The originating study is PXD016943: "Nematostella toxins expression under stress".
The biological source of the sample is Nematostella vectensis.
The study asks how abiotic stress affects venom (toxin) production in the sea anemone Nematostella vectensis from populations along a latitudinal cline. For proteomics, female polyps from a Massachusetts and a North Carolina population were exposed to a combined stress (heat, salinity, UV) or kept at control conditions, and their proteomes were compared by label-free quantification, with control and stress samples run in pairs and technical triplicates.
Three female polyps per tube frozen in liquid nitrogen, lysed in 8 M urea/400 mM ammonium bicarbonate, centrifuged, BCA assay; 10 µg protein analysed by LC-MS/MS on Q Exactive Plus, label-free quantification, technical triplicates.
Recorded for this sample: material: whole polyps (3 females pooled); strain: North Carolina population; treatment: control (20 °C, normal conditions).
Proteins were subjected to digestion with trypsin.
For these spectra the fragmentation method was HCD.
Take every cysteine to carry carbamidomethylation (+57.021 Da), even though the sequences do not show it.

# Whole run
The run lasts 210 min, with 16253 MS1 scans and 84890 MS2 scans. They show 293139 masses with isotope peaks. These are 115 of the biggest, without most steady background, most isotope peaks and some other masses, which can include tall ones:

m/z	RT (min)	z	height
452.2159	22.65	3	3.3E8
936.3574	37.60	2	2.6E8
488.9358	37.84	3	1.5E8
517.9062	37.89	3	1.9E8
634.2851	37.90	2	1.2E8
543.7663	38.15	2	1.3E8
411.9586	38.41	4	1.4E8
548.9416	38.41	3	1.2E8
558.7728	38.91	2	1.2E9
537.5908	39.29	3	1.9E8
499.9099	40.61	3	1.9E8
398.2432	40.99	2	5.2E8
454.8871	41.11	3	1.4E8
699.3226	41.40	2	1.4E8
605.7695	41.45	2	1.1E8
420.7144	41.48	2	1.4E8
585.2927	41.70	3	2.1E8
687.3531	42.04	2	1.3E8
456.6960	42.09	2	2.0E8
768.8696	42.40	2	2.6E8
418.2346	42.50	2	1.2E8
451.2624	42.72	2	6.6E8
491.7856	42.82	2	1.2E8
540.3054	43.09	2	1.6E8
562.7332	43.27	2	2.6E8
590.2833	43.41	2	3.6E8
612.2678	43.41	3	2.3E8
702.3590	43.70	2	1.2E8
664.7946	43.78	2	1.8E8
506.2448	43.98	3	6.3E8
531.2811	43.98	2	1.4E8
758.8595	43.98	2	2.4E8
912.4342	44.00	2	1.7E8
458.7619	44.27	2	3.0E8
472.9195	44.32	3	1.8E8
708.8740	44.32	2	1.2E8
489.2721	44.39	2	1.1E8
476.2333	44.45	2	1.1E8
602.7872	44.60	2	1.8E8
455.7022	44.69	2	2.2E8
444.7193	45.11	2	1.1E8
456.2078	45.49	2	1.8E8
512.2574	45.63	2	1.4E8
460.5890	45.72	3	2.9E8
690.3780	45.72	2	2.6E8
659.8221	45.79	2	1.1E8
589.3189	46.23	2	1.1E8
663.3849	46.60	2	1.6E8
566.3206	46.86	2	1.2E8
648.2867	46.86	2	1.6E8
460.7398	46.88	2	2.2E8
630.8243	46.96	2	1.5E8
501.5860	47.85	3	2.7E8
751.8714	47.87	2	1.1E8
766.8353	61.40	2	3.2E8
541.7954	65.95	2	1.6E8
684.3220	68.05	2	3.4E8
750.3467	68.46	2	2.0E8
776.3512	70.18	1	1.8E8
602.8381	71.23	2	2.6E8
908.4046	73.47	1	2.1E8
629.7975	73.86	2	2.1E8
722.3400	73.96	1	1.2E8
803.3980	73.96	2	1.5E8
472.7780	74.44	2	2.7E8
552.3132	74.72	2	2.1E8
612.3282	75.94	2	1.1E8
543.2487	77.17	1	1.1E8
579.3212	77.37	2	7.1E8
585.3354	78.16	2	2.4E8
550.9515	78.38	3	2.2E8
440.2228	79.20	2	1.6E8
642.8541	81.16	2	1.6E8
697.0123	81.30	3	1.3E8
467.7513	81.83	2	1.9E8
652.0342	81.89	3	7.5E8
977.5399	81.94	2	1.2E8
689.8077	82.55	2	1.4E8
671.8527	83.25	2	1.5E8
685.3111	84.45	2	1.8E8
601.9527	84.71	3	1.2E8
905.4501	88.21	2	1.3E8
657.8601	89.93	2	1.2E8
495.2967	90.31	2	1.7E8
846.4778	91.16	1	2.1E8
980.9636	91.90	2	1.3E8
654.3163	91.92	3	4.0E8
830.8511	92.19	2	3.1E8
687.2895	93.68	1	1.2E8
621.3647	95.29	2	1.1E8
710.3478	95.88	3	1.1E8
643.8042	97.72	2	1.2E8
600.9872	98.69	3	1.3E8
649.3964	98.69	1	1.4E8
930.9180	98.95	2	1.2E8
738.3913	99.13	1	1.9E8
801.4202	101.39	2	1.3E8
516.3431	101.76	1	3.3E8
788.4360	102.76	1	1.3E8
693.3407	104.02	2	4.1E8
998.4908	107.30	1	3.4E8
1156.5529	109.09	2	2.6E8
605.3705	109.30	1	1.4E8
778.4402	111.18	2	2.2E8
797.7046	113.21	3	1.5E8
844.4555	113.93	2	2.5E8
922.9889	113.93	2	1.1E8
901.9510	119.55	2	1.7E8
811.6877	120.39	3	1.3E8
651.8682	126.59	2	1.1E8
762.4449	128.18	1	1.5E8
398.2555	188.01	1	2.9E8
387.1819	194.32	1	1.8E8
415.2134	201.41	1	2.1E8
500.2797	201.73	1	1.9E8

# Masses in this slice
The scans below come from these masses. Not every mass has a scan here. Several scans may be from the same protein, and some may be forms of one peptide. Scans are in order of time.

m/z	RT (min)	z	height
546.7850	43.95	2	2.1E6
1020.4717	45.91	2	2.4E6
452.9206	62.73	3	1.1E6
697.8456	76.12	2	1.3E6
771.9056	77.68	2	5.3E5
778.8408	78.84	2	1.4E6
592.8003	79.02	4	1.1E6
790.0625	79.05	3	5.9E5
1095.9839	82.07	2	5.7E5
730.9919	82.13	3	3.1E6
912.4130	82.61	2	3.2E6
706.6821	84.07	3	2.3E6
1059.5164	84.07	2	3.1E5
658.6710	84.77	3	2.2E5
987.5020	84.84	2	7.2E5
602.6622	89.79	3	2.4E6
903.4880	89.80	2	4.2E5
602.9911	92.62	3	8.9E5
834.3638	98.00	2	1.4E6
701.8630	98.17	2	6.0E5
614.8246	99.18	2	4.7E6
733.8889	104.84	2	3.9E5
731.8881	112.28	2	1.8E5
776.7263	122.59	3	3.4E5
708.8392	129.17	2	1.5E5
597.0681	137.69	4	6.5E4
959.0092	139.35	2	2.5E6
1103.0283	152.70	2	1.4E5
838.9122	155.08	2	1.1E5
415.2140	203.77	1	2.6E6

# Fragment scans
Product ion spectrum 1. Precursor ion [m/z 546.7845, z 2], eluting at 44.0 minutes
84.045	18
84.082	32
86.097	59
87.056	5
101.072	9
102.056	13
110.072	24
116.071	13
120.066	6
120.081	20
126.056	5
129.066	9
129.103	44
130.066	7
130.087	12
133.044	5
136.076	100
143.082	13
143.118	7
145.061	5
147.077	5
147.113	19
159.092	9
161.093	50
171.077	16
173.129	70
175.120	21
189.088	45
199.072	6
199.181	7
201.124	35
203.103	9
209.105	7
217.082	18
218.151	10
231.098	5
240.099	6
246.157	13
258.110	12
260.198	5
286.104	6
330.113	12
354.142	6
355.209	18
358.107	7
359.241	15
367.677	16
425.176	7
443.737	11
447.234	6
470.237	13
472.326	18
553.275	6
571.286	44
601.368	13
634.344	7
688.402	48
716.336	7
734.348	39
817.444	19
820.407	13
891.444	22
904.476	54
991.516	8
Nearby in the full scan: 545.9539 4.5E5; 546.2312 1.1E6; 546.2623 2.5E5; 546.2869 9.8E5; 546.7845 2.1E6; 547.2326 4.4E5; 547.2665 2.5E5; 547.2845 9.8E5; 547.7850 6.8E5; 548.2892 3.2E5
Assignments: 84.05: E-H2O immonium; 86.10: L/I immonium; 102.06: E immonium; 161.09: a2; 171.08: b2-H2O; 175.12: y1; 189.09: b2; 246.16: y2; 258.11: b3-H2O; 359.24: y3; 443.74: y8-H2O 2+; 472.33: y4; 601.37: y5; 688.40: y6; 817.44: y7; 904.48: y8; 991.52: y9
Plausible peptides:
1. TSSESEILAR [almost certain, 99%]
Protein: Beta-hexosaminidase (NEMVEDRAFT_v1g248668, A7T3N0)

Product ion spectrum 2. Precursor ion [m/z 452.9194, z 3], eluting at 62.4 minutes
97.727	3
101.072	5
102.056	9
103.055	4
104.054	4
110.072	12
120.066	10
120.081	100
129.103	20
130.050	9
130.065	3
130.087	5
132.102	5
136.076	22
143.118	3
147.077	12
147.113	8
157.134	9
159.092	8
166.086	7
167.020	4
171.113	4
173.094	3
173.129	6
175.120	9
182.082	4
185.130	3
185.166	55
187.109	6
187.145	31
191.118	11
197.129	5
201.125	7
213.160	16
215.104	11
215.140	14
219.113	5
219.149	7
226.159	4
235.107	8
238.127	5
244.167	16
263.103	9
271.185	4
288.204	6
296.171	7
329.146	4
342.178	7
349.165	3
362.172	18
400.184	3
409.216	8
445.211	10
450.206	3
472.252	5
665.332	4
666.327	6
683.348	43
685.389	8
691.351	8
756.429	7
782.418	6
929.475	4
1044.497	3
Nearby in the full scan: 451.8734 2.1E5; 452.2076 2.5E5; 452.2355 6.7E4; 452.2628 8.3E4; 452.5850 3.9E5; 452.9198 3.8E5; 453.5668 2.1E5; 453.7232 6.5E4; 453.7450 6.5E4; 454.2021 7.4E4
Assignments: 110.07: H immonium; 120.08: F immonium; 129.10: y1-H2O; 130.09: y1-NH3; 147.11: y1; 185.17: a2; 187.11: int VD-CO; 197.13: int VP; 213.16: b2; 215.10: int VD; 235.11: int DF-CO; 263.10: int DF; 342.18: y6 2+; 349.17: int PNH; 362.17: int VDF; 472.25: y4; 665.33: y6-H2O; 666.33: y6-NH3; 683.35: y6; 782.42: y7
Plausible peptides:
1. VIVDFVPNHTSK via the M+1 peak [almost certain, 99%]
Protein: Glycosyl hydrolase family 13 catalytic domain-containing protein (NEMVEDRAFT_v1g122234, A7SL23)

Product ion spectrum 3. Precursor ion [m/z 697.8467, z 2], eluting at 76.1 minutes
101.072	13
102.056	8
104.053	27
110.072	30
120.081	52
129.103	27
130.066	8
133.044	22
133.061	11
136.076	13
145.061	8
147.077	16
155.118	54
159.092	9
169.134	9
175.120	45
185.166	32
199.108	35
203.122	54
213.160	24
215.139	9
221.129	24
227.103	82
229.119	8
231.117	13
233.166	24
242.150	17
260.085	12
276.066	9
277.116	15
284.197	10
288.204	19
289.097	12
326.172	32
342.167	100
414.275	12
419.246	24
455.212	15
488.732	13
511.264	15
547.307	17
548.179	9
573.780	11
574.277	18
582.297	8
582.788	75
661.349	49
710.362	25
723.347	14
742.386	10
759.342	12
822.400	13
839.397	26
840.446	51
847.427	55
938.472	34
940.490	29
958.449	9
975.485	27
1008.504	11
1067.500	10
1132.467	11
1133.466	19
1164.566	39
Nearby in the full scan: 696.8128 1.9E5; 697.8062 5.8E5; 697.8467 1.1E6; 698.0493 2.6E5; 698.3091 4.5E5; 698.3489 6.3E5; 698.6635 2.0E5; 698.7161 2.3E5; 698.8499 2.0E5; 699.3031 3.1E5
Assignments: 102.06: E immonium; 104.05: M immonium; 110.07: H immonium; 203.12: a2; 231.12: b2; 326.17: int PEV; 455.21: int PEVE; 511.26: y5; 573.78: y12-H2O 2+; 574.28: y12-NH3 2+; 582.30: y6; 582.79: y12 2+; 710.36: y8; 839.40: y9; 938.47: y10; 1164.57: y12
Plausible peptides:
1. VMPEVEGAAHANGL [almost certain, 99%]
Protein: Beta-hexosaminidase (NEMVEDRAFT_v1g248668, A7T3N0)

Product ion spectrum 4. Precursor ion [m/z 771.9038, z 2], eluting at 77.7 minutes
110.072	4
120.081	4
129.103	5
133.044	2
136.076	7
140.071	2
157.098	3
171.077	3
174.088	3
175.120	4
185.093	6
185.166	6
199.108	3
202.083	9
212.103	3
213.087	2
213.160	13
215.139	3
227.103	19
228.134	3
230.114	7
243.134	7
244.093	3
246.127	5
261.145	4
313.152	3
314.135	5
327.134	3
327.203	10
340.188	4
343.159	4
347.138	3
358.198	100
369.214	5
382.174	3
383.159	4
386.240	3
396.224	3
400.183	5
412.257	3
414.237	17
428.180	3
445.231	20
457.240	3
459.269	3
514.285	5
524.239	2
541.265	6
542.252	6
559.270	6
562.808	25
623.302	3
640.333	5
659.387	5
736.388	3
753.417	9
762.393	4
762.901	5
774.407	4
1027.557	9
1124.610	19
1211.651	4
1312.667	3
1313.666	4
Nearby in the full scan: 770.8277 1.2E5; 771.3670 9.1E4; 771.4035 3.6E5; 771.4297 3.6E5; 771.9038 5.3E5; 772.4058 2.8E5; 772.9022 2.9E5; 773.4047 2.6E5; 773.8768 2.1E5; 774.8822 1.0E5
Assignments: 175.12: y1; 212.10: b2-H2O; 213.09: b2-NH3; 230.11: b2; 313.15: b3-H2O; 314.14: b3-NH3; 400.18: b4-H2O; 457.24: y9-NH3 2+; 459.27: y4; 514.29: y10 2+; 562.81: y11 2+; 659.39: y6; 762.39: parent-H2O 2+; 762.90: parent-H2O 2+ isotope; 774.41: y7; 1027.56: y10; 1124.61: y11; 1211.65: y12
Plausible peptides:
1. QTTSPPGVDSIGNLR via the M+1 peak [almost certain, 99%]
Protein: Myosin VIIa (NEMVEDRAFT_v1g162932, A7RUQ0)

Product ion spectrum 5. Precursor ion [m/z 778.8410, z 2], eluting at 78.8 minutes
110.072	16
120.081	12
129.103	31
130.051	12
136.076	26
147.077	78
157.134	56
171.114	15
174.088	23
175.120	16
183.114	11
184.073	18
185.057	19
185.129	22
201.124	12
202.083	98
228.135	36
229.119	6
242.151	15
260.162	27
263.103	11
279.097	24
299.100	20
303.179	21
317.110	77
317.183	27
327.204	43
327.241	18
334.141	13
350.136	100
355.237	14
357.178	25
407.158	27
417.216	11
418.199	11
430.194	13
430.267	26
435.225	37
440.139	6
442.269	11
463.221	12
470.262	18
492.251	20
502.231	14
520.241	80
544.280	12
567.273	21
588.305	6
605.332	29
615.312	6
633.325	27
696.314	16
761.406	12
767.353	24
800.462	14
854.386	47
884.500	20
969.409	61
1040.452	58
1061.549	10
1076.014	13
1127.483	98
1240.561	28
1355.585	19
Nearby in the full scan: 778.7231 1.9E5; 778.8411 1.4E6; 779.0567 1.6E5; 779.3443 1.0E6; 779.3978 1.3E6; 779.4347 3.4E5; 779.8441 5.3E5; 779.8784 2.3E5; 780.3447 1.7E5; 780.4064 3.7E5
Assignments: 120.08: F immonium; 174.09: a2; 175.12: y1; 184.07: b2-H2O; 185.06: b2-NH3; 202.08: b2; 299.10: b3-H2O; 317.11: b3; 430.19: b4; 567.27: y4; 696.31: y5; 767.35: y6; 854.39: y7; 969.41: y8; 1040.45: y9; 1127.48: y10; 1240.56: y11; 1355.59: y12
Plausible peptides:
1. NSDLSADSAEFNMR [almost certain, 99%]
Protein: Beta-hexosaminidase (NEMVEDRAFT_v1g248668, A7T3N0)

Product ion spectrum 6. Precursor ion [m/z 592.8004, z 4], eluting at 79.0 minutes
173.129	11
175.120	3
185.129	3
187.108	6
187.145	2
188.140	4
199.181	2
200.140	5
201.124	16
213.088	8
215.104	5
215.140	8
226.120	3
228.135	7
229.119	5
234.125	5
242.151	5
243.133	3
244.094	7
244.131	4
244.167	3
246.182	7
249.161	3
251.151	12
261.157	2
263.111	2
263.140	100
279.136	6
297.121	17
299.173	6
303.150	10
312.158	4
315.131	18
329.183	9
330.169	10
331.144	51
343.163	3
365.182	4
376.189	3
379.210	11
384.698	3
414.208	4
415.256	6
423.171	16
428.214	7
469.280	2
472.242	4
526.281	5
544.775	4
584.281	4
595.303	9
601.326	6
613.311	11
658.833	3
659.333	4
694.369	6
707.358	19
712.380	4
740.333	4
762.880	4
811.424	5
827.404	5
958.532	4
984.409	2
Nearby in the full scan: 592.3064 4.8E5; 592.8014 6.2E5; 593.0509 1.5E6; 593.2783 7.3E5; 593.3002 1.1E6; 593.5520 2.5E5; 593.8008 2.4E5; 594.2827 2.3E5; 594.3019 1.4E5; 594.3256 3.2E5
Assignments: 173.13: y3 2+; 246.18: y2; 251.15: b2; 343.16: int VDQ; 379.21: b3; 414.21: b7 2+; 526.28: b4; 544.78: y9 2+; 584.28: b10 2+; 595.30: b5-H2O; 601.33: y10 2+; 613.31: b5; 658.83: y11 2+; 659.33: y11 2+ isotope; 694.37: b6-H2O; 707.36: y12 2+; 712.38: b6; 762.88: y13-NH3 2+; 811.42: y7; 827.40: b7
Plausible peptides:
1. LHQFSVDQPDLNYHEEAVVK [almost certain, 99%]
Protein: Glycosyl hydrolase family 13 catalytic domain-containing protein (NEMVEDRAFT_v1g122234, A7SL23)

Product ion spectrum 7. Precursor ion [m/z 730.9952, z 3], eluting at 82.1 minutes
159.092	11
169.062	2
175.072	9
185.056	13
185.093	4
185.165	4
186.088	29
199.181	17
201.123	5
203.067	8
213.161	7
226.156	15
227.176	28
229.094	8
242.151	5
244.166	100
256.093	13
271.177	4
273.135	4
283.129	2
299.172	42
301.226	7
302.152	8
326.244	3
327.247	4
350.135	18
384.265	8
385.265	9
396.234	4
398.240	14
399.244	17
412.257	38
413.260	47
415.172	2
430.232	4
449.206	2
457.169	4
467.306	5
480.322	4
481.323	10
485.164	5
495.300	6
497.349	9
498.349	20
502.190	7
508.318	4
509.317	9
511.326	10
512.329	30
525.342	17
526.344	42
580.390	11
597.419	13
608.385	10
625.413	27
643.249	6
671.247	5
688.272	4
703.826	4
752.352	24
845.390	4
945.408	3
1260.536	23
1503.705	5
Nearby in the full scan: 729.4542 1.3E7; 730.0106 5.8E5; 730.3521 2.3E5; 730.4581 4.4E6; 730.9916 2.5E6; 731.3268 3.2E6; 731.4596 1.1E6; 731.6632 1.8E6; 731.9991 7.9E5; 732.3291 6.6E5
Assignments: 159.09: W immonium; 175.07: a2; 185.06: b2-H2O; 203.07: b2; 226.16: y2-H2O; 229.09: int NGG; 244.17: y2; 256.09: b3-H2O; 415.17: int NNW; 485.16: b5-NH3; 502.19: b5; 671.25: b6-NH3; 688.27: b6; 703.83: y13 2+; 752.35: y14 2+; 845.39: y15 2+; 1503.71: y14
Plausible peptides:
1. DSANNWPSMNGGSAWEKDPK [highly likely, 90%]
Protein: Glycosyl hydrolase family 13 catalytic domain-containing protein (NEMVEDRAFT_v1g122234, A7SL23)

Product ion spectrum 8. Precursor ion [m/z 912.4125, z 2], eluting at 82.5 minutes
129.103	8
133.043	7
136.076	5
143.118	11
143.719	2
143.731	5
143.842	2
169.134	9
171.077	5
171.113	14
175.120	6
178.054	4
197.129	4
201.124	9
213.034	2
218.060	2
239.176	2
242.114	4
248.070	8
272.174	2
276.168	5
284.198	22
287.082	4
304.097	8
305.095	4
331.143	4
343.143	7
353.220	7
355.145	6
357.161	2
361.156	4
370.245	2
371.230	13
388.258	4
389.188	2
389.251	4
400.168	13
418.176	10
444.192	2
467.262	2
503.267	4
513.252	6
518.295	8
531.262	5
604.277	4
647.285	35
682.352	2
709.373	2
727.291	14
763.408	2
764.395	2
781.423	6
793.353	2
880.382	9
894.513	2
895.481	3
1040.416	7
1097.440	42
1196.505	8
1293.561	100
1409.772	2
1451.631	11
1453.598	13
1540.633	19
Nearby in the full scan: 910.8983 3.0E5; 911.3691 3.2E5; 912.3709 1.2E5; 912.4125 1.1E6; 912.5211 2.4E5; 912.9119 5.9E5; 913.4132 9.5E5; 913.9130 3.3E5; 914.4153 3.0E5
Assignments: 133.04: C(cam) immonium; 143.12: a2; 169.13: int PV-CO; 171.11: b2; 175.12: y1; 197.13: int PV; 201.12: int IS; 218.06: int GC; 248.07: int SC; 276.17: y2; 284.20: b3; 287.08: int GCS-H2O; 305.10: int GCS; 343.14: int ISC-H2O; 353.22: b4-H2O; 357.16: int CPV; 361.16: int ISC; 371.23: b4; 389.25: y3; 444.19: int SCPV; 503.27: a5; 513.25: b5-H2O; 518.30: y4; 531.26: b5; 647.29: y11 2+; 709.37: b7-H2O; 793.35: y6; 880.38: y7; 1040.42: y8; 1097.44: y9; 1196.51: y10; 1293.56: y11; 1453.60: y12; 1540.63: y13
Plausible peptides:
1. GIISCPVGCSCDELTR [almost certain, 99%]
Protein: Beta-hexosaminidase (NEMVEDRAFT_v1g248668, A7T3N0)

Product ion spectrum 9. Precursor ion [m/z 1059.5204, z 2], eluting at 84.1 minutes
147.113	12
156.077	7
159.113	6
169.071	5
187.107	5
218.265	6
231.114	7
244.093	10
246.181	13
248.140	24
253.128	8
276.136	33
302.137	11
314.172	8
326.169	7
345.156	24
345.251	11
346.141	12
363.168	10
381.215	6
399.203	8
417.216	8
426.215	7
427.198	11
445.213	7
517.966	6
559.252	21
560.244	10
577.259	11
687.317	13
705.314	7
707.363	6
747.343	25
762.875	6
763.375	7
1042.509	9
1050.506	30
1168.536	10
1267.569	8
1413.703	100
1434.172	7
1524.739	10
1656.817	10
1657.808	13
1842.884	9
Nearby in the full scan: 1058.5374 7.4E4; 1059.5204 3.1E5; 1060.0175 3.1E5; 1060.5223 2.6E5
Relative to scan 6, the neutral mass is about 250.15 Da lighter. Recurring here: scan 6's y2 and y12 2+. Shifted by that mass: that scan's b4 to 276.14 (b2 here), b5 to 363.17 (b3 here), b7 to 577.26 (b5 here).
Assignments: 147.11: y1; 159.11: int SV-CO; 187.11: int SV; 244.09: int DQ; 246.18: y2; 248.14: a2; 276.14: b2; 302.14: int SVD; 326.17: int PDL; 345.16: b3-H2O; 345.25: y3; 346.14: b3-NH3; 363.17: b3; 445.21: b4-NH3; 559.25: b5-H2O; 560.24: b5-NH3; 577.26: b5; 687.32: b6-H2O; 705.31: b6; 707.36: y12 2+; 762.88: y13-NH3 2+; 763.38: y13-NH3 2+ isotope; 1050.51: parent-H2O 2+; 1413.70: y12; 1524.74: y13-NH3; 1656.82: y14; 1657.81: y14 isotope; 1842.88: y16
Plausible peptides:
1. QFSVDQPDLNYHEEAVVK [highly likely, 90%]
Protein: Glycosyl hydrolase family 13 catalytic domain-containing protein (NEMVEDRAFT_v1g122234, A7SL23)

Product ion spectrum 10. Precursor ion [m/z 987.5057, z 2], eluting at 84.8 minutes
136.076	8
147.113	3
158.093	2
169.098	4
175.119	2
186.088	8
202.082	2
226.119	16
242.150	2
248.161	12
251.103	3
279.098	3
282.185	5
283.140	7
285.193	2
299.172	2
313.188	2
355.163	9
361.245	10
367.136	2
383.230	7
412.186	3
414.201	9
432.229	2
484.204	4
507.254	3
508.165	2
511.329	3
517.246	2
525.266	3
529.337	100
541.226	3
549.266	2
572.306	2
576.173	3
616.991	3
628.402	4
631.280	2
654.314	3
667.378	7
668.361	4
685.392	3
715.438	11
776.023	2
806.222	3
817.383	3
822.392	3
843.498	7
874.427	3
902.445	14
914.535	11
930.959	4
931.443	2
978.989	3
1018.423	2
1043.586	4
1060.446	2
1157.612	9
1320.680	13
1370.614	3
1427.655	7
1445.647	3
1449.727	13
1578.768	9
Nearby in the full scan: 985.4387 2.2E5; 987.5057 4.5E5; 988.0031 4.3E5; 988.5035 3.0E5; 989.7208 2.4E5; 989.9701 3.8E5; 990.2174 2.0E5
Assignments: 136.08: Y immonium; 147.11: y1; 169.10: int PA; 226.12: int PQ; 248.16: y2; 282.19: int PAL; 283.14: int GPQ; 355.16: int PQE; 361.25: y3; 383.23: int PALT; 412.19: int GPQE; 484.20: int PQEE; 507.25: b5-H2O; 511.33: y5-H2O; 525.27: b5; 529.34: y5; 628.40: y6; 654.31: b6; 715.44: y7; 817.38: b7; 843.50: y8; 902.45: y16 2+; 914.54: y9; 930.96: y17 2+; 978.99: parent-NH3 2+; 1043.59: y10; 1060.45: b9; 1157.61: y11; 1320.68: y12; 1427.66: b13-H2O; 1445.65: b13; 1449.73: y13; 1578.77: y14
Plausible peptides:
1. IGPQEEYNEAQSVPALTK [almost certain, 99%]
Protein: Phytanoyl-CoA dioxygenase (NEMVEDRAFT_v1g164778, A7S038)

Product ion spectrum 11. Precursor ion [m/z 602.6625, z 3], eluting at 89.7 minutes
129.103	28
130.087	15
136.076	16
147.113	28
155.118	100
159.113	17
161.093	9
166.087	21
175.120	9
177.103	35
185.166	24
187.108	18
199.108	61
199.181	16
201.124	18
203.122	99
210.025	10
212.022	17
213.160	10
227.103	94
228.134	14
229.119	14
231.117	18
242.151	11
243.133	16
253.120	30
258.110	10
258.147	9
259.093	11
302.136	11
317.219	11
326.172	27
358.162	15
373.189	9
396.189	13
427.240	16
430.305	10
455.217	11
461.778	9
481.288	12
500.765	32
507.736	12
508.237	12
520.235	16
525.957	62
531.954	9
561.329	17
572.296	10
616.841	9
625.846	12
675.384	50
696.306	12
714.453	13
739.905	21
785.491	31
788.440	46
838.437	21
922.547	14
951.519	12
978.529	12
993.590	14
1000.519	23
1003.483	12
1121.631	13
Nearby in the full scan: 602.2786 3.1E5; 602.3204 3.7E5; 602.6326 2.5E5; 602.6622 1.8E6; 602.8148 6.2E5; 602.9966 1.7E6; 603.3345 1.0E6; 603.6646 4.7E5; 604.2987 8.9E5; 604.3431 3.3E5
Against scan 3, this peptide measures about 411.29 Da heavier. Recurring here: that scan's b2. Shifted by that mass, divided by the ion's charge: scan 3's y5 to 922.55 (y9 here), y6 to 993.59 (y10 here), y8 to 1121.63 (y12 here), y12 2+ to 788.44 (y16 2+ here).
Assignments: 129.10: y1-H2O; 130.09: y1-NH3; 147.11: y1; 159.11: y3 2+; 203.12: a2; 231.12: b2; 258.11: int EGA; 317.22: y3; 326.17: int PEV; 358.16: int EVE; 430.31: y4; 455.22: int PEVE; 461.78: y9 2+; 525.96: y16 3+; 561.33: y12 2+; 616.84: y13-H2O 2+; 625.85: y13 2+; 675.38: y14 2+; 714.45: y7; 739.91: y15 2+; 785.49: y8; 788.44: y16 2+; 922.55: y9; 993.59: y10; 1003.48: b10-H2O; 1121.63: y12
Plausible peptides:
1. VMPEVEGAAHANGLLGLK [almost certain, 99%]
Protein: Beta-hexosaminidase (NEMVEDRAFT_v1g248668, A7T3N0)

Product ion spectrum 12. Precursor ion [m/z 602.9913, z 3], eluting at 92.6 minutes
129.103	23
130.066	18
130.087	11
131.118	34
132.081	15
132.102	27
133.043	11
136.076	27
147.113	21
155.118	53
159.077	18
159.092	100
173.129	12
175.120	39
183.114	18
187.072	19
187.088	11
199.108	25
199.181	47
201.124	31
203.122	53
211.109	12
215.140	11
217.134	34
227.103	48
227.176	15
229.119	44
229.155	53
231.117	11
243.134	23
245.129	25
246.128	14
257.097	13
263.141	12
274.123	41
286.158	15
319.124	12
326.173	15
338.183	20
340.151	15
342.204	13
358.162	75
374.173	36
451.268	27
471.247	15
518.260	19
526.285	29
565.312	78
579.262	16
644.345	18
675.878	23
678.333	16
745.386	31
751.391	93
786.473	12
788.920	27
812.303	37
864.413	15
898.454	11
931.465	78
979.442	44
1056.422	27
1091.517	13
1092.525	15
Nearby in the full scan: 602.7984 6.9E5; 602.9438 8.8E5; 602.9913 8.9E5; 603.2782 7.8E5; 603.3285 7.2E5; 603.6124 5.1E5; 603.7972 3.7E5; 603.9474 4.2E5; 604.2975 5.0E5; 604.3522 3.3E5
Assignments: 129.10: y1-H2O; 130.09: y1-NH3; 147.11: y1; 203.12: a2; 231.12: b2; 526.29: y16 3+; 675.88: y14 2+; 786.47: y8; 788.92: y16 2+; 1092.53: b11
Plausible peptides:
1. VMPEVEGAAHAN[Deamidated]GLLGLK [about even, 45%]
2. none of these [about even, 55%]
Protein: Beta-hexosaminidase (NEMVEDRAFT_v1g248668, A7T3N0), if the peptide is right

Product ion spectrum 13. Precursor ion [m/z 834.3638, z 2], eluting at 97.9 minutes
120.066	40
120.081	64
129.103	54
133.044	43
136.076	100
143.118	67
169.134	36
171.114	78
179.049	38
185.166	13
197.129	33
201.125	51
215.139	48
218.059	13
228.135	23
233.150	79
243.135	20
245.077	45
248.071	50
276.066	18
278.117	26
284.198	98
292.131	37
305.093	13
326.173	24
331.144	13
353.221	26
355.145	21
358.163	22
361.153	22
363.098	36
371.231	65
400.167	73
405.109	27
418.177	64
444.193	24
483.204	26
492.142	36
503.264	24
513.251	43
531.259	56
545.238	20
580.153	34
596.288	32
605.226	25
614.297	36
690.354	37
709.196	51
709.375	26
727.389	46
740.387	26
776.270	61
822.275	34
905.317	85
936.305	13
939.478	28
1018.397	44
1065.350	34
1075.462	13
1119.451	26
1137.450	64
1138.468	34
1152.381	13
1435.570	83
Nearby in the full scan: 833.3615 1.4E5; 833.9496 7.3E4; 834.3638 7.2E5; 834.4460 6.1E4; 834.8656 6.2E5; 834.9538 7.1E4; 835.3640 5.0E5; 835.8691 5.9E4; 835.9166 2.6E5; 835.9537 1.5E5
Against scan 8, the neutral mass is about 156.10 Da lighter. Recurring here: scan 8's b2, b3, b4 and b5. Moved by the same mass: that scan's y2 to 120.07 (y1 here), y3 to 233.15 (y2 here), y11 to 1137.45 (y10 here).
Assignments: 120.07: y1; 133.04: C(cam) immonium; 143.12: a2; 171.11: b2; 215.14: y2-H2O; 233.15: y2; 284.20: b3; 305.09: int GCS; 353.22: b4-H2O; 358.16: int DEL; 361.15: int ISC; 363.10: int SCD; 371.23: b4; 405.11: int CDE; 444.19: int SCPV; 492.14: int SCDE; 503.26: a5; 513.25: b5-H2O; 531.26: b5; 709.38: b7-H2O; 727.39: b7; 1119.45: y10-H2O; 1137.45: y10; 1435.57: b13
Plausible peptides:
1. GIISCPVGCSCDELT [almost certain, 99%]
Protein: Beta-hexosaminidase (NEMVEDRAFT_v1g248668, A7T3N0)

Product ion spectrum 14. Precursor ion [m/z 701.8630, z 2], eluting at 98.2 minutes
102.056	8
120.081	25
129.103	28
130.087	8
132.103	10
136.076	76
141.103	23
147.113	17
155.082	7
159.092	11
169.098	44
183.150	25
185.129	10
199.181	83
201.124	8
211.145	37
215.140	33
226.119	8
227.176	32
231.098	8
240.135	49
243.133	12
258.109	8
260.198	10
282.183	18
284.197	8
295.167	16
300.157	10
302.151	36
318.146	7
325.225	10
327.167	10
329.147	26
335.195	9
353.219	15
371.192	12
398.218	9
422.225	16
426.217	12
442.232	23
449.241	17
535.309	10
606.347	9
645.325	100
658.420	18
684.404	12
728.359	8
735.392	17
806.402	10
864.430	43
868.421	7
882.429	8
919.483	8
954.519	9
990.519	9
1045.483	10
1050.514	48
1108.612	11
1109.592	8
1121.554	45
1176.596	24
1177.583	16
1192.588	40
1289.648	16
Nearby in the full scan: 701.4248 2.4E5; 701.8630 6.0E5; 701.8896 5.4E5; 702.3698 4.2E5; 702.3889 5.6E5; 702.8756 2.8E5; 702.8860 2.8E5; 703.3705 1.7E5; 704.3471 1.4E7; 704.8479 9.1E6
Assignments: 102.06: E immonium; 129.10: y1-H2O; 130.09: y1-NH3; 147.11: y1; 159.09: W immonium; 183.15: a2; 211.15: b2; 240.14: int PAA; 282.18: b3; 295.17: y6-NH3 2+; 325.23: a4; 335.20: y3; 353.22: b4; 422.23: y4; 426.22: int PAAW; 535.31: y5; 606.35: y6; 645.33: y12 2+; 735.39: y7; 864.43: y8; 868.42: b8; 1050.51: y9; 1121.55: y10; 1192.59: y11; 1289.65: y12
Plausible peptides:
1. IPAAWEEALSSTK [highly likely, 90%]
Protein: Beta-hexosaminidase (NEMVEDRAFT_v1g248668, A7T3N0)

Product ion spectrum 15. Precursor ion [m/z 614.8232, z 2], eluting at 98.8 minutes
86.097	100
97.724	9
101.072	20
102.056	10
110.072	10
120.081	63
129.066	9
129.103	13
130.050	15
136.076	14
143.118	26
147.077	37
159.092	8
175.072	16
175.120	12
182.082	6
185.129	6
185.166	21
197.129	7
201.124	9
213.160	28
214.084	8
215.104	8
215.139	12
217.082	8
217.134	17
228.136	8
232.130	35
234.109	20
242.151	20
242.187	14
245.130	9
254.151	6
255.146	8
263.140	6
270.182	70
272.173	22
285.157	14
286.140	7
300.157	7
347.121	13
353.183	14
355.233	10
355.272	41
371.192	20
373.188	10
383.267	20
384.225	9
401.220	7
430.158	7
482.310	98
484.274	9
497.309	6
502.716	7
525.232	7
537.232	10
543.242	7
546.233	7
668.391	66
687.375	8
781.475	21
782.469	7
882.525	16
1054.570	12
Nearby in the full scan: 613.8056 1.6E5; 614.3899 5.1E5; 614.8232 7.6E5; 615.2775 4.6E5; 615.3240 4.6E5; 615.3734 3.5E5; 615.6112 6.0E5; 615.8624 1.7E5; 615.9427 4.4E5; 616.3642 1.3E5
Assignments: 86.10: L/I immonium; 147.08: a2; 159.09: W immonium; 175.07: b2; 175.12: y1; 214.08: b3-H2O; 255.15: y2-NH3; 272.17: y2; 347.12: b4; 401.22: int TLW; 430.16: b5-H2O; 482.31: y4; 543.24: b6-H2O; 668.39: y5; 781.48: y6; 882.53: y7; 1054.57: y9
Plausible peptides:
1. SSGDTLWPLPR [almost certain, 99%]
Protein: Beta-hexosaminidase (NEMVEDRAFT_v1g248668, A7T3N0)

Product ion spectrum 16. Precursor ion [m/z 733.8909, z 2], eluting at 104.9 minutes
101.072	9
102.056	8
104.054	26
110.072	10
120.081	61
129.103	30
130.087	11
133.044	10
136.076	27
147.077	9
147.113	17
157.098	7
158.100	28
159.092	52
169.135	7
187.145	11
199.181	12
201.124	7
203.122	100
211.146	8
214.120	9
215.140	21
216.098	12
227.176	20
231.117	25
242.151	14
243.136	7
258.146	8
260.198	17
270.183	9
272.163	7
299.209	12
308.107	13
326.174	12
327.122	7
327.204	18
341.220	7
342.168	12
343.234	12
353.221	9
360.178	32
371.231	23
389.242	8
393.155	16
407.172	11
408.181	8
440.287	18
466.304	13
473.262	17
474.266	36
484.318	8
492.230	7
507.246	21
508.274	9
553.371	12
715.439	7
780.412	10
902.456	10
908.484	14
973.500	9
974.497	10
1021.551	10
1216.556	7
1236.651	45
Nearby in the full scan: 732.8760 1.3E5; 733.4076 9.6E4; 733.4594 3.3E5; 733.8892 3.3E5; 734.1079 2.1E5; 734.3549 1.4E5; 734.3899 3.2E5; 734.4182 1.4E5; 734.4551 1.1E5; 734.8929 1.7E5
Assignments: 101.07: Q immonium; 102.06: E immonium; 104.05: M immonium; 129.10: y1-H2O; 130.09: y1-NH3; 136.08: Y immonium; 147.11: y1; 203.12: a2; 214.12: int VGG; 216.10: int GGT; 231.12: b2; 258.15: y2-H2O; 272.16: int GTI; 371.23: y3-H2O; 389.24: y3; 484.32: y4-H2O; 780.41: y6; 908.48: y7; 1021.55: y8; 1236.65: y11
Plausible peptides:
1. MVGGTIQDYLLEK [almost certain, 99%]
Protein: Myosin VIIa (NEMVEDRAFT_v1g162932, A7RUQ0)

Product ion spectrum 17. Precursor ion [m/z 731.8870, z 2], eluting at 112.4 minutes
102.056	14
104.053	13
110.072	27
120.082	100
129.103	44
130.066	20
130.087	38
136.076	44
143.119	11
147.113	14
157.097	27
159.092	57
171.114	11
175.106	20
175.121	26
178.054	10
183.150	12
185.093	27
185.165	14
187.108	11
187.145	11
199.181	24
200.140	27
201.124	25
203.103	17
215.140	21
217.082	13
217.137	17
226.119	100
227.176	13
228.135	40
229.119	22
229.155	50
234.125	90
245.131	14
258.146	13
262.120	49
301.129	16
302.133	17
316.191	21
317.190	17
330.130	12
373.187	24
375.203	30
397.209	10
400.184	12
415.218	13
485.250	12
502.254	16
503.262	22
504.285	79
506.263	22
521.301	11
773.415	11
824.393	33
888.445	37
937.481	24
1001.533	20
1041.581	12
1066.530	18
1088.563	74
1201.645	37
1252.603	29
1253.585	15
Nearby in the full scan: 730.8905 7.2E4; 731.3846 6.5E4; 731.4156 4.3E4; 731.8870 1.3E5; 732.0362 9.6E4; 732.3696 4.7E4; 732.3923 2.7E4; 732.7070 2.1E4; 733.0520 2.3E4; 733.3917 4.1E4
Assignments: 102.06: E immonium; 120.08: F immonium; 175.12: y1; 234.13: a2; 262.12: b2; 375.20: b3; 773.42: y6; 888.45: y7; 1001.53: y8; 1088.56: y9; 1201.65: y10
Plausible peptides:
1. NFLSLDEVQELR [almost certain, 99%]
Protein: Phytanoyl-CoA dioxygenase (NEMVEDRAFT_v1g164778, A7S038)

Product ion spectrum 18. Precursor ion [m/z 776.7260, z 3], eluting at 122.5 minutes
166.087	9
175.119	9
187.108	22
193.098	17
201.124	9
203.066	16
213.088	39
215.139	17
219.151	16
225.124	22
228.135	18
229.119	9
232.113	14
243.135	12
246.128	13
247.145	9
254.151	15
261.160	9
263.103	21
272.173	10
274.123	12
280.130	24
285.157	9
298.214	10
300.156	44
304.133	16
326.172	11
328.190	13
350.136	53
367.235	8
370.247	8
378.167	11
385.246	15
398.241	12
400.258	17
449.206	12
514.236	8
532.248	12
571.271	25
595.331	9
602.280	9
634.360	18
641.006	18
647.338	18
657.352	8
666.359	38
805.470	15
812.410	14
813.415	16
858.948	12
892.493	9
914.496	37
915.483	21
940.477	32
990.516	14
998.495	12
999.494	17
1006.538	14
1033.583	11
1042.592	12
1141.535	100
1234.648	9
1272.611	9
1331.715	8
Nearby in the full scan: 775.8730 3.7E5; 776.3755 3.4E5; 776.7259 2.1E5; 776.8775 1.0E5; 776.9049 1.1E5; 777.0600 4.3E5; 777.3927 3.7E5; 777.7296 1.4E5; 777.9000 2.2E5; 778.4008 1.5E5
Assignments: 203.07: b2; 350.14: b3; 449.21: b4; 647.34: y6; 858.95: y16 2+; 914.50: y9; 940.48: y17 2+; 1042.59: y10
Plausible peptides:
1. SDFVYDVMESIKPGLPSTNTK [highly likely, 90%]
Protein: Myosin VIIa (NEMVEDRAFT_v1g162932, A7RUQ0)

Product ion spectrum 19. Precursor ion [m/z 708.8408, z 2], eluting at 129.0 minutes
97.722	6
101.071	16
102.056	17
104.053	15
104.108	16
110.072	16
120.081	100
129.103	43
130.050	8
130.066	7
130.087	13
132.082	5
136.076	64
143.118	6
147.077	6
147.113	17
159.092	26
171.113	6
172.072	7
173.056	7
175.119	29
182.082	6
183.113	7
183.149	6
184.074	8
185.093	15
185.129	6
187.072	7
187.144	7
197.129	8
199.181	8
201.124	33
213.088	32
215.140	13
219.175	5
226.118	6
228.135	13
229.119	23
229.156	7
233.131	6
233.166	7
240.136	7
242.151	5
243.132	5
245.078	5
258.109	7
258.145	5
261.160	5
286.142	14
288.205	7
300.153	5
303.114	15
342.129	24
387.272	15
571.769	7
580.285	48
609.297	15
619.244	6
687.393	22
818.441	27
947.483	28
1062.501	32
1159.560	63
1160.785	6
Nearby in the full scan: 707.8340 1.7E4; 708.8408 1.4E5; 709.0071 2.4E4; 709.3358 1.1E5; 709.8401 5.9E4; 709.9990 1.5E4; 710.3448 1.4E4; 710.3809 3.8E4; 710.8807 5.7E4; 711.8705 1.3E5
Assignments: no ion series assigned
Plausible peptides: no peptide assigned

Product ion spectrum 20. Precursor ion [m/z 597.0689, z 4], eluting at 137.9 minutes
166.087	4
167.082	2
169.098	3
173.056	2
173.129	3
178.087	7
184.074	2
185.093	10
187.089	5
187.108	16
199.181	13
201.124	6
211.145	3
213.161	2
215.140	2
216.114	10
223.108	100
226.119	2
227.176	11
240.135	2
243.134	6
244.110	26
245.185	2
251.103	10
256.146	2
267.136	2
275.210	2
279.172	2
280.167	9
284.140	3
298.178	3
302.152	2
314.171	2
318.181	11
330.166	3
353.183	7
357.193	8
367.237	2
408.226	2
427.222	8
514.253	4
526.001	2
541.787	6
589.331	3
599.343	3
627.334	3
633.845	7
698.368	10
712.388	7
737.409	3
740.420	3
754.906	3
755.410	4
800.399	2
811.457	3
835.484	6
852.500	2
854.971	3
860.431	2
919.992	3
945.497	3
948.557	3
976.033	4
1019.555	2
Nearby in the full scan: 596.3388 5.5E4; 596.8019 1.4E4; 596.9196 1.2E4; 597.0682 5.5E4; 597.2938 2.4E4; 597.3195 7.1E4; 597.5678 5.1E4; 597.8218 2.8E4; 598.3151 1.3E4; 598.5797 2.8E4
Assignments: 223.11: a2; 251.10: b2; 275.21: y2; 280.17: int PSL-H2O; 298.18: int PSL; 314.17: int IEA; 330.17: int SLE; 427.22: int PSLE; 514.25: int PSLES; 541.79: y9 2+; 589.33: y5; 627.33: int PSLESL; 633.85: y11 2+; 698.37: y12 2+; 712.39: y19 3+; 754.91: y13 2+; 755.41: y13 2+ isotope; 811.46: y14 2+; 854.97: y15 2+; 945.50: y8; 976.03: y17 2+; 1019.56: y18 2+
Plausible peptides:
1. SYPSLESLIEAIHQDIENAKK [almost certain, 99%]
Protein: Riboflavin kinase (NEMVEDRAFT_v1g159984, A7RL68)

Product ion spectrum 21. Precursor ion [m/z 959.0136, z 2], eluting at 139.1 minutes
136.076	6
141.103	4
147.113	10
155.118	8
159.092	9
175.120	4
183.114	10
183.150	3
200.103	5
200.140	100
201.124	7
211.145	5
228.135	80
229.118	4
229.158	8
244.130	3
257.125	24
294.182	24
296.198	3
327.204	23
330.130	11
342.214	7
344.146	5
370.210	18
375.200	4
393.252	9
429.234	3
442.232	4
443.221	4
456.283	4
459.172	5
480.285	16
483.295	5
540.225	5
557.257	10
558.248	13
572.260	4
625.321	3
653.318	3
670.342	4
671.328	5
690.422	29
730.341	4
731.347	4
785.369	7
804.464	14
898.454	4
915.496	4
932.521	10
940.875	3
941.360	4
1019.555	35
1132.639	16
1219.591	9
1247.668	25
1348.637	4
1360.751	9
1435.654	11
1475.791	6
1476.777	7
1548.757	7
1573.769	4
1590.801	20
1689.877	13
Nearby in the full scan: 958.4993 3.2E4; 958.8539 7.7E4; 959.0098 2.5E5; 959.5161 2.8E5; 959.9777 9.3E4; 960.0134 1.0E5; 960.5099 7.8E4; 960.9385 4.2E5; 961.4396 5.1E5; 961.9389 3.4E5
Assignments: 147.11: y1; 183.11: int LS-H2O; 183.15: int PL-CO; 200.14: a2; 201.12: int LS; 211.15: int PL; 228.14: b2; 229.12: int DL; 294.18: y2; 327.20: b3; 330.13: int VDD; 344.15: int DDL; 393.25: y3; 429.23: int LDLS; 442.23: b4; 459.17: int DDLD; 480.29: y4; 557.26: b5; 653.32: b6-NH3; 670.34: b6; 690.42: y6; 785.37: b7; 804.46: y7; 898.45: b8; 915.50: y8-NH3; 932.52: y8; 1019.56: y9; 1132.64: y10; 1247.67: y11; 1360.75: y12; 1475.79: y13; 1573.77: y14-NH3; 1590.80: y14; 1689.88: y15
Plausible peptides:
1. NIVDDLDLSQNPLSVFK [almost certain, 99%]
Protein: Phytanoyl-CoA dioxygenase (NEMVEDRAFT_v1g164778, A7S038)

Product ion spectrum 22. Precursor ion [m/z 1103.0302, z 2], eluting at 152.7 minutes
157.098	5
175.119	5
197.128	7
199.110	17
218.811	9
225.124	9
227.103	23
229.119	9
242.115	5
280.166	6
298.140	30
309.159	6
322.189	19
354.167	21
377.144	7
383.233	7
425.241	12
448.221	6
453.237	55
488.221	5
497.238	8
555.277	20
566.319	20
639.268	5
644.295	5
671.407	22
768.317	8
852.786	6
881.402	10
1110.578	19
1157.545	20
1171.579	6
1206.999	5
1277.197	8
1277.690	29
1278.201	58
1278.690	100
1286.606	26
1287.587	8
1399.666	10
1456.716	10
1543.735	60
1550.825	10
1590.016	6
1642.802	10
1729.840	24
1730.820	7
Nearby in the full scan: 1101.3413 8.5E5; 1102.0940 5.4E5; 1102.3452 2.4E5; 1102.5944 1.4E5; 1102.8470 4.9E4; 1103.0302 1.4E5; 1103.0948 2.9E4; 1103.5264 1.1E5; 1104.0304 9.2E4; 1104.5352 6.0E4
Assignments: 157.10: b2; 175.12: y1; 322.19: y2; 639.27: y5; 644.30: b7-H2O; 768.32: y6; 881.40: y7; 1157.55: y9; 1286.61: y10; 1399.67: y11; 1456.72: y12; 1543.74: y13; 1642.80: y14; 1729.84: y15
Plausible peptides:
1. GVDGFSVSGIEYLLEDSDFR [almost certain, 99%]
Protein: Glycosyl hydrolase family 13 catalytic domain-containing protein (NEMVEDRAFT_v1g122234, A7SL23)

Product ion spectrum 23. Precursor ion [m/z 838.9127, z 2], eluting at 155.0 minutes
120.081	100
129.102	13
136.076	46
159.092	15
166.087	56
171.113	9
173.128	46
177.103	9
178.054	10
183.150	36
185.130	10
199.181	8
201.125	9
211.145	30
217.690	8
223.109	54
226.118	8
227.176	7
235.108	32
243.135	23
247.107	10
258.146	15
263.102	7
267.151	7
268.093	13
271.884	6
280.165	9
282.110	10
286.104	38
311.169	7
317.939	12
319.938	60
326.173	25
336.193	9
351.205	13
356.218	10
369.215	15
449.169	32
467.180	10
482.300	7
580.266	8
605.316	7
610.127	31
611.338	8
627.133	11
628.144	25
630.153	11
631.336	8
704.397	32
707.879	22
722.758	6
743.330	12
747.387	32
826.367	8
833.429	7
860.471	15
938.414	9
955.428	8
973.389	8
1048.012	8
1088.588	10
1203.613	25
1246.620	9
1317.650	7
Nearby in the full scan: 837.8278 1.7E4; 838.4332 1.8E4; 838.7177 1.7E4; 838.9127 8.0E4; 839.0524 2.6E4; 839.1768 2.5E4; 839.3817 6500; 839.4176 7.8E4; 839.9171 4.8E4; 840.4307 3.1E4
Assignments: 120.08: F immonium; 136.08: Y immonium; 166.09: y1; 223.11: y2; 286.10: b3-H2O; 336.19: y3; 369.22: int PISA; 449.17: b4-H2O; 467.18: b4; 482.30: int PISAI; 580.27: b5; 704.40: y7; 743.33: b6; 826.37: b7-H2O
Plausible peptides:
1. DSTYLYTEPISAIGF [almost certain, 99%]
Protein: Phytanoyl-CoA dioxygenase (NEMVEDRAFT_v1g164778, A7S038)

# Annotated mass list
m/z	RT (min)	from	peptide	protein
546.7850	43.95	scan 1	TSSESEILAR	Beta-hexosaminidase (A7T3N0)
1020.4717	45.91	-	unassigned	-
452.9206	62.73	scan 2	VIVDFVPNHTSK via the M+1 peak	Glycosyl hydrolase family 13 catalytic domain-containing protein (A7SL23)
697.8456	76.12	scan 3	VMPEVEGAAHANGL	Beta-hexosaminidase (A7T3N0)
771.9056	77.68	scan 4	QTTSPPGVDSIGNLR via the M+1 peak	Myosin VIIa (A7RUQ0)
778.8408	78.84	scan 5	NSDLSADSAEFNMR	Beta-hexosaminidase (A7T3N0)
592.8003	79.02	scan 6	LHQFSVDQPDLNYHEEAVVK	Glycosyl hydrolase family 13 catalytic domain-containing protein (A7SL23)
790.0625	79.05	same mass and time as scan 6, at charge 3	LHQFSVDQPDLNYHEEAVVK	Glycosyl hydrolase family 13 catalytic domain-containing protein (A7SL23)
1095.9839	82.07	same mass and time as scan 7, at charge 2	DSANNWPSMNGGSAWEKDPK	Glycosyl hydrolase family 13 catalytic domain-containing protein (A7SL23)
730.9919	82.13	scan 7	DSANNWPSMNGGSAWEKDPK	Glycosyl hydrolase family 13 catalytic domain-containing protein (A7SL23)
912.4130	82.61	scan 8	GIISCPVGCSCDELTR	Beta-hexosaminidase (A7T3N0)
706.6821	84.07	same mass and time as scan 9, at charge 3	QFSVDQPDLNYHEEAVVK	Glycosyl hydrolase family 13 catalytic domain-containing protein (A7SL23)
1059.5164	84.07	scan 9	QFSVDQPDLNYHEEAVVK	Glycosyl hydrolase family 13 catalytic domain-containing protein (A7SL23)
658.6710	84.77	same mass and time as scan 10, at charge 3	IGPQEEYNEAQSVPALTK	Phytanoyl-CoA dioxygenase (A7S038)
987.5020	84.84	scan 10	IGPQEEYNEAQSVPALTK	Phytanoyl-CoA dioxygenase (A7S038)
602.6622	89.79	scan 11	VMPEVEGAAHANGLLGLK	Beta-hexosaminidase (A7T3N0)
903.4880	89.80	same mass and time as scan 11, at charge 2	VMPEVEGAAHANGLLGLK	Beta-hexosaminidase (A7T3N0)
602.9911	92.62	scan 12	VMPEVEGAAHAN[Deamidated]GLLGLK (only a guess)	Beta-hexosaminidase (A7T3N0), if the peptide is right
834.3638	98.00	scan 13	GIISCPVGCSCDELT	Beta-hexosaminidase (A7T3N0)
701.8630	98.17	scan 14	IPAAWEEALSSTK	Beta-hexosaminidase (A7T3N0)
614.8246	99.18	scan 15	SSGDTLWPLPR	Beta-hexosaminidase (A7T3N0)
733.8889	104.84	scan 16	MVGGTIQDYLLEK	Myosin VIIa (A7RUQ0)
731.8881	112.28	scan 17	NFLSLDEVQELR	Phytanoyl-CoA dioxygenase (A7S038)
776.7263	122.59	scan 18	SDFVYDVMESIKPGLPSTNTK	Myosin VIIa (A7RUQ0)
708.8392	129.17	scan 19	unassigned	-
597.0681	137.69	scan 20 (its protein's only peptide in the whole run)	SYPSLESLIEAIHQDIENAKK	Riboflavin kinase (A7RL68) (rests on one peptide)
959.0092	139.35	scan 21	NIVDDLDLSQNPLSVFK	Phytanoyl-CoA dioxygenase (A7S038)
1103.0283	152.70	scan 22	GVDGFSVSGIEYLLEDSDFR	Glycosyl hydrolase family 13 catalytic domain-containing protein (A7SL23)
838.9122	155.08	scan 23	DSTYLYTEPISAIGF	Phytanoyl-CoA dioxygenase (A7S038)
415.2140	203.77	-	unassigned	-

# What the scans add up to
- Scans 1, 3, 5, 8, 11, 13, 14 and 15: 8 peptides of Beta-hexosaminidase (NEMVEDRAFT_v1g248668, A7T3N0). These scans cover residues 29-39, 58-67, 246-263, 341-353, 478-491 and 503-518 of its 525 residues. Scan 12 may belong here too.
- Scans 2, 6, 7, 9 and 22: 5 peptides of Glycosyl hydrolase family 13 catalytic domain-containing protein (NEMVEDRAFT_v1g122234, A7SL23). These scans cover residues 58-69, 93-112, 118-137 and 150-169 of its 195 residues.
- Scans 4, 16 and 18: 3 peptides of Myosin VIIa (NEMVEDRAFT_v1g162932, A7RUQ0). These scans cover residues 63-75, 409-429 and 1233-1247 of its 1677 residues.
- Scans 10, 17, 21 and 23: 4 peptides of Phytanoyl-CoA dioxygenase (NEMVEDRAFT_v1g164778, A7S038). These scans cover residues 22-33, 38-54, 154-168 and 212-229 of its 275 residues.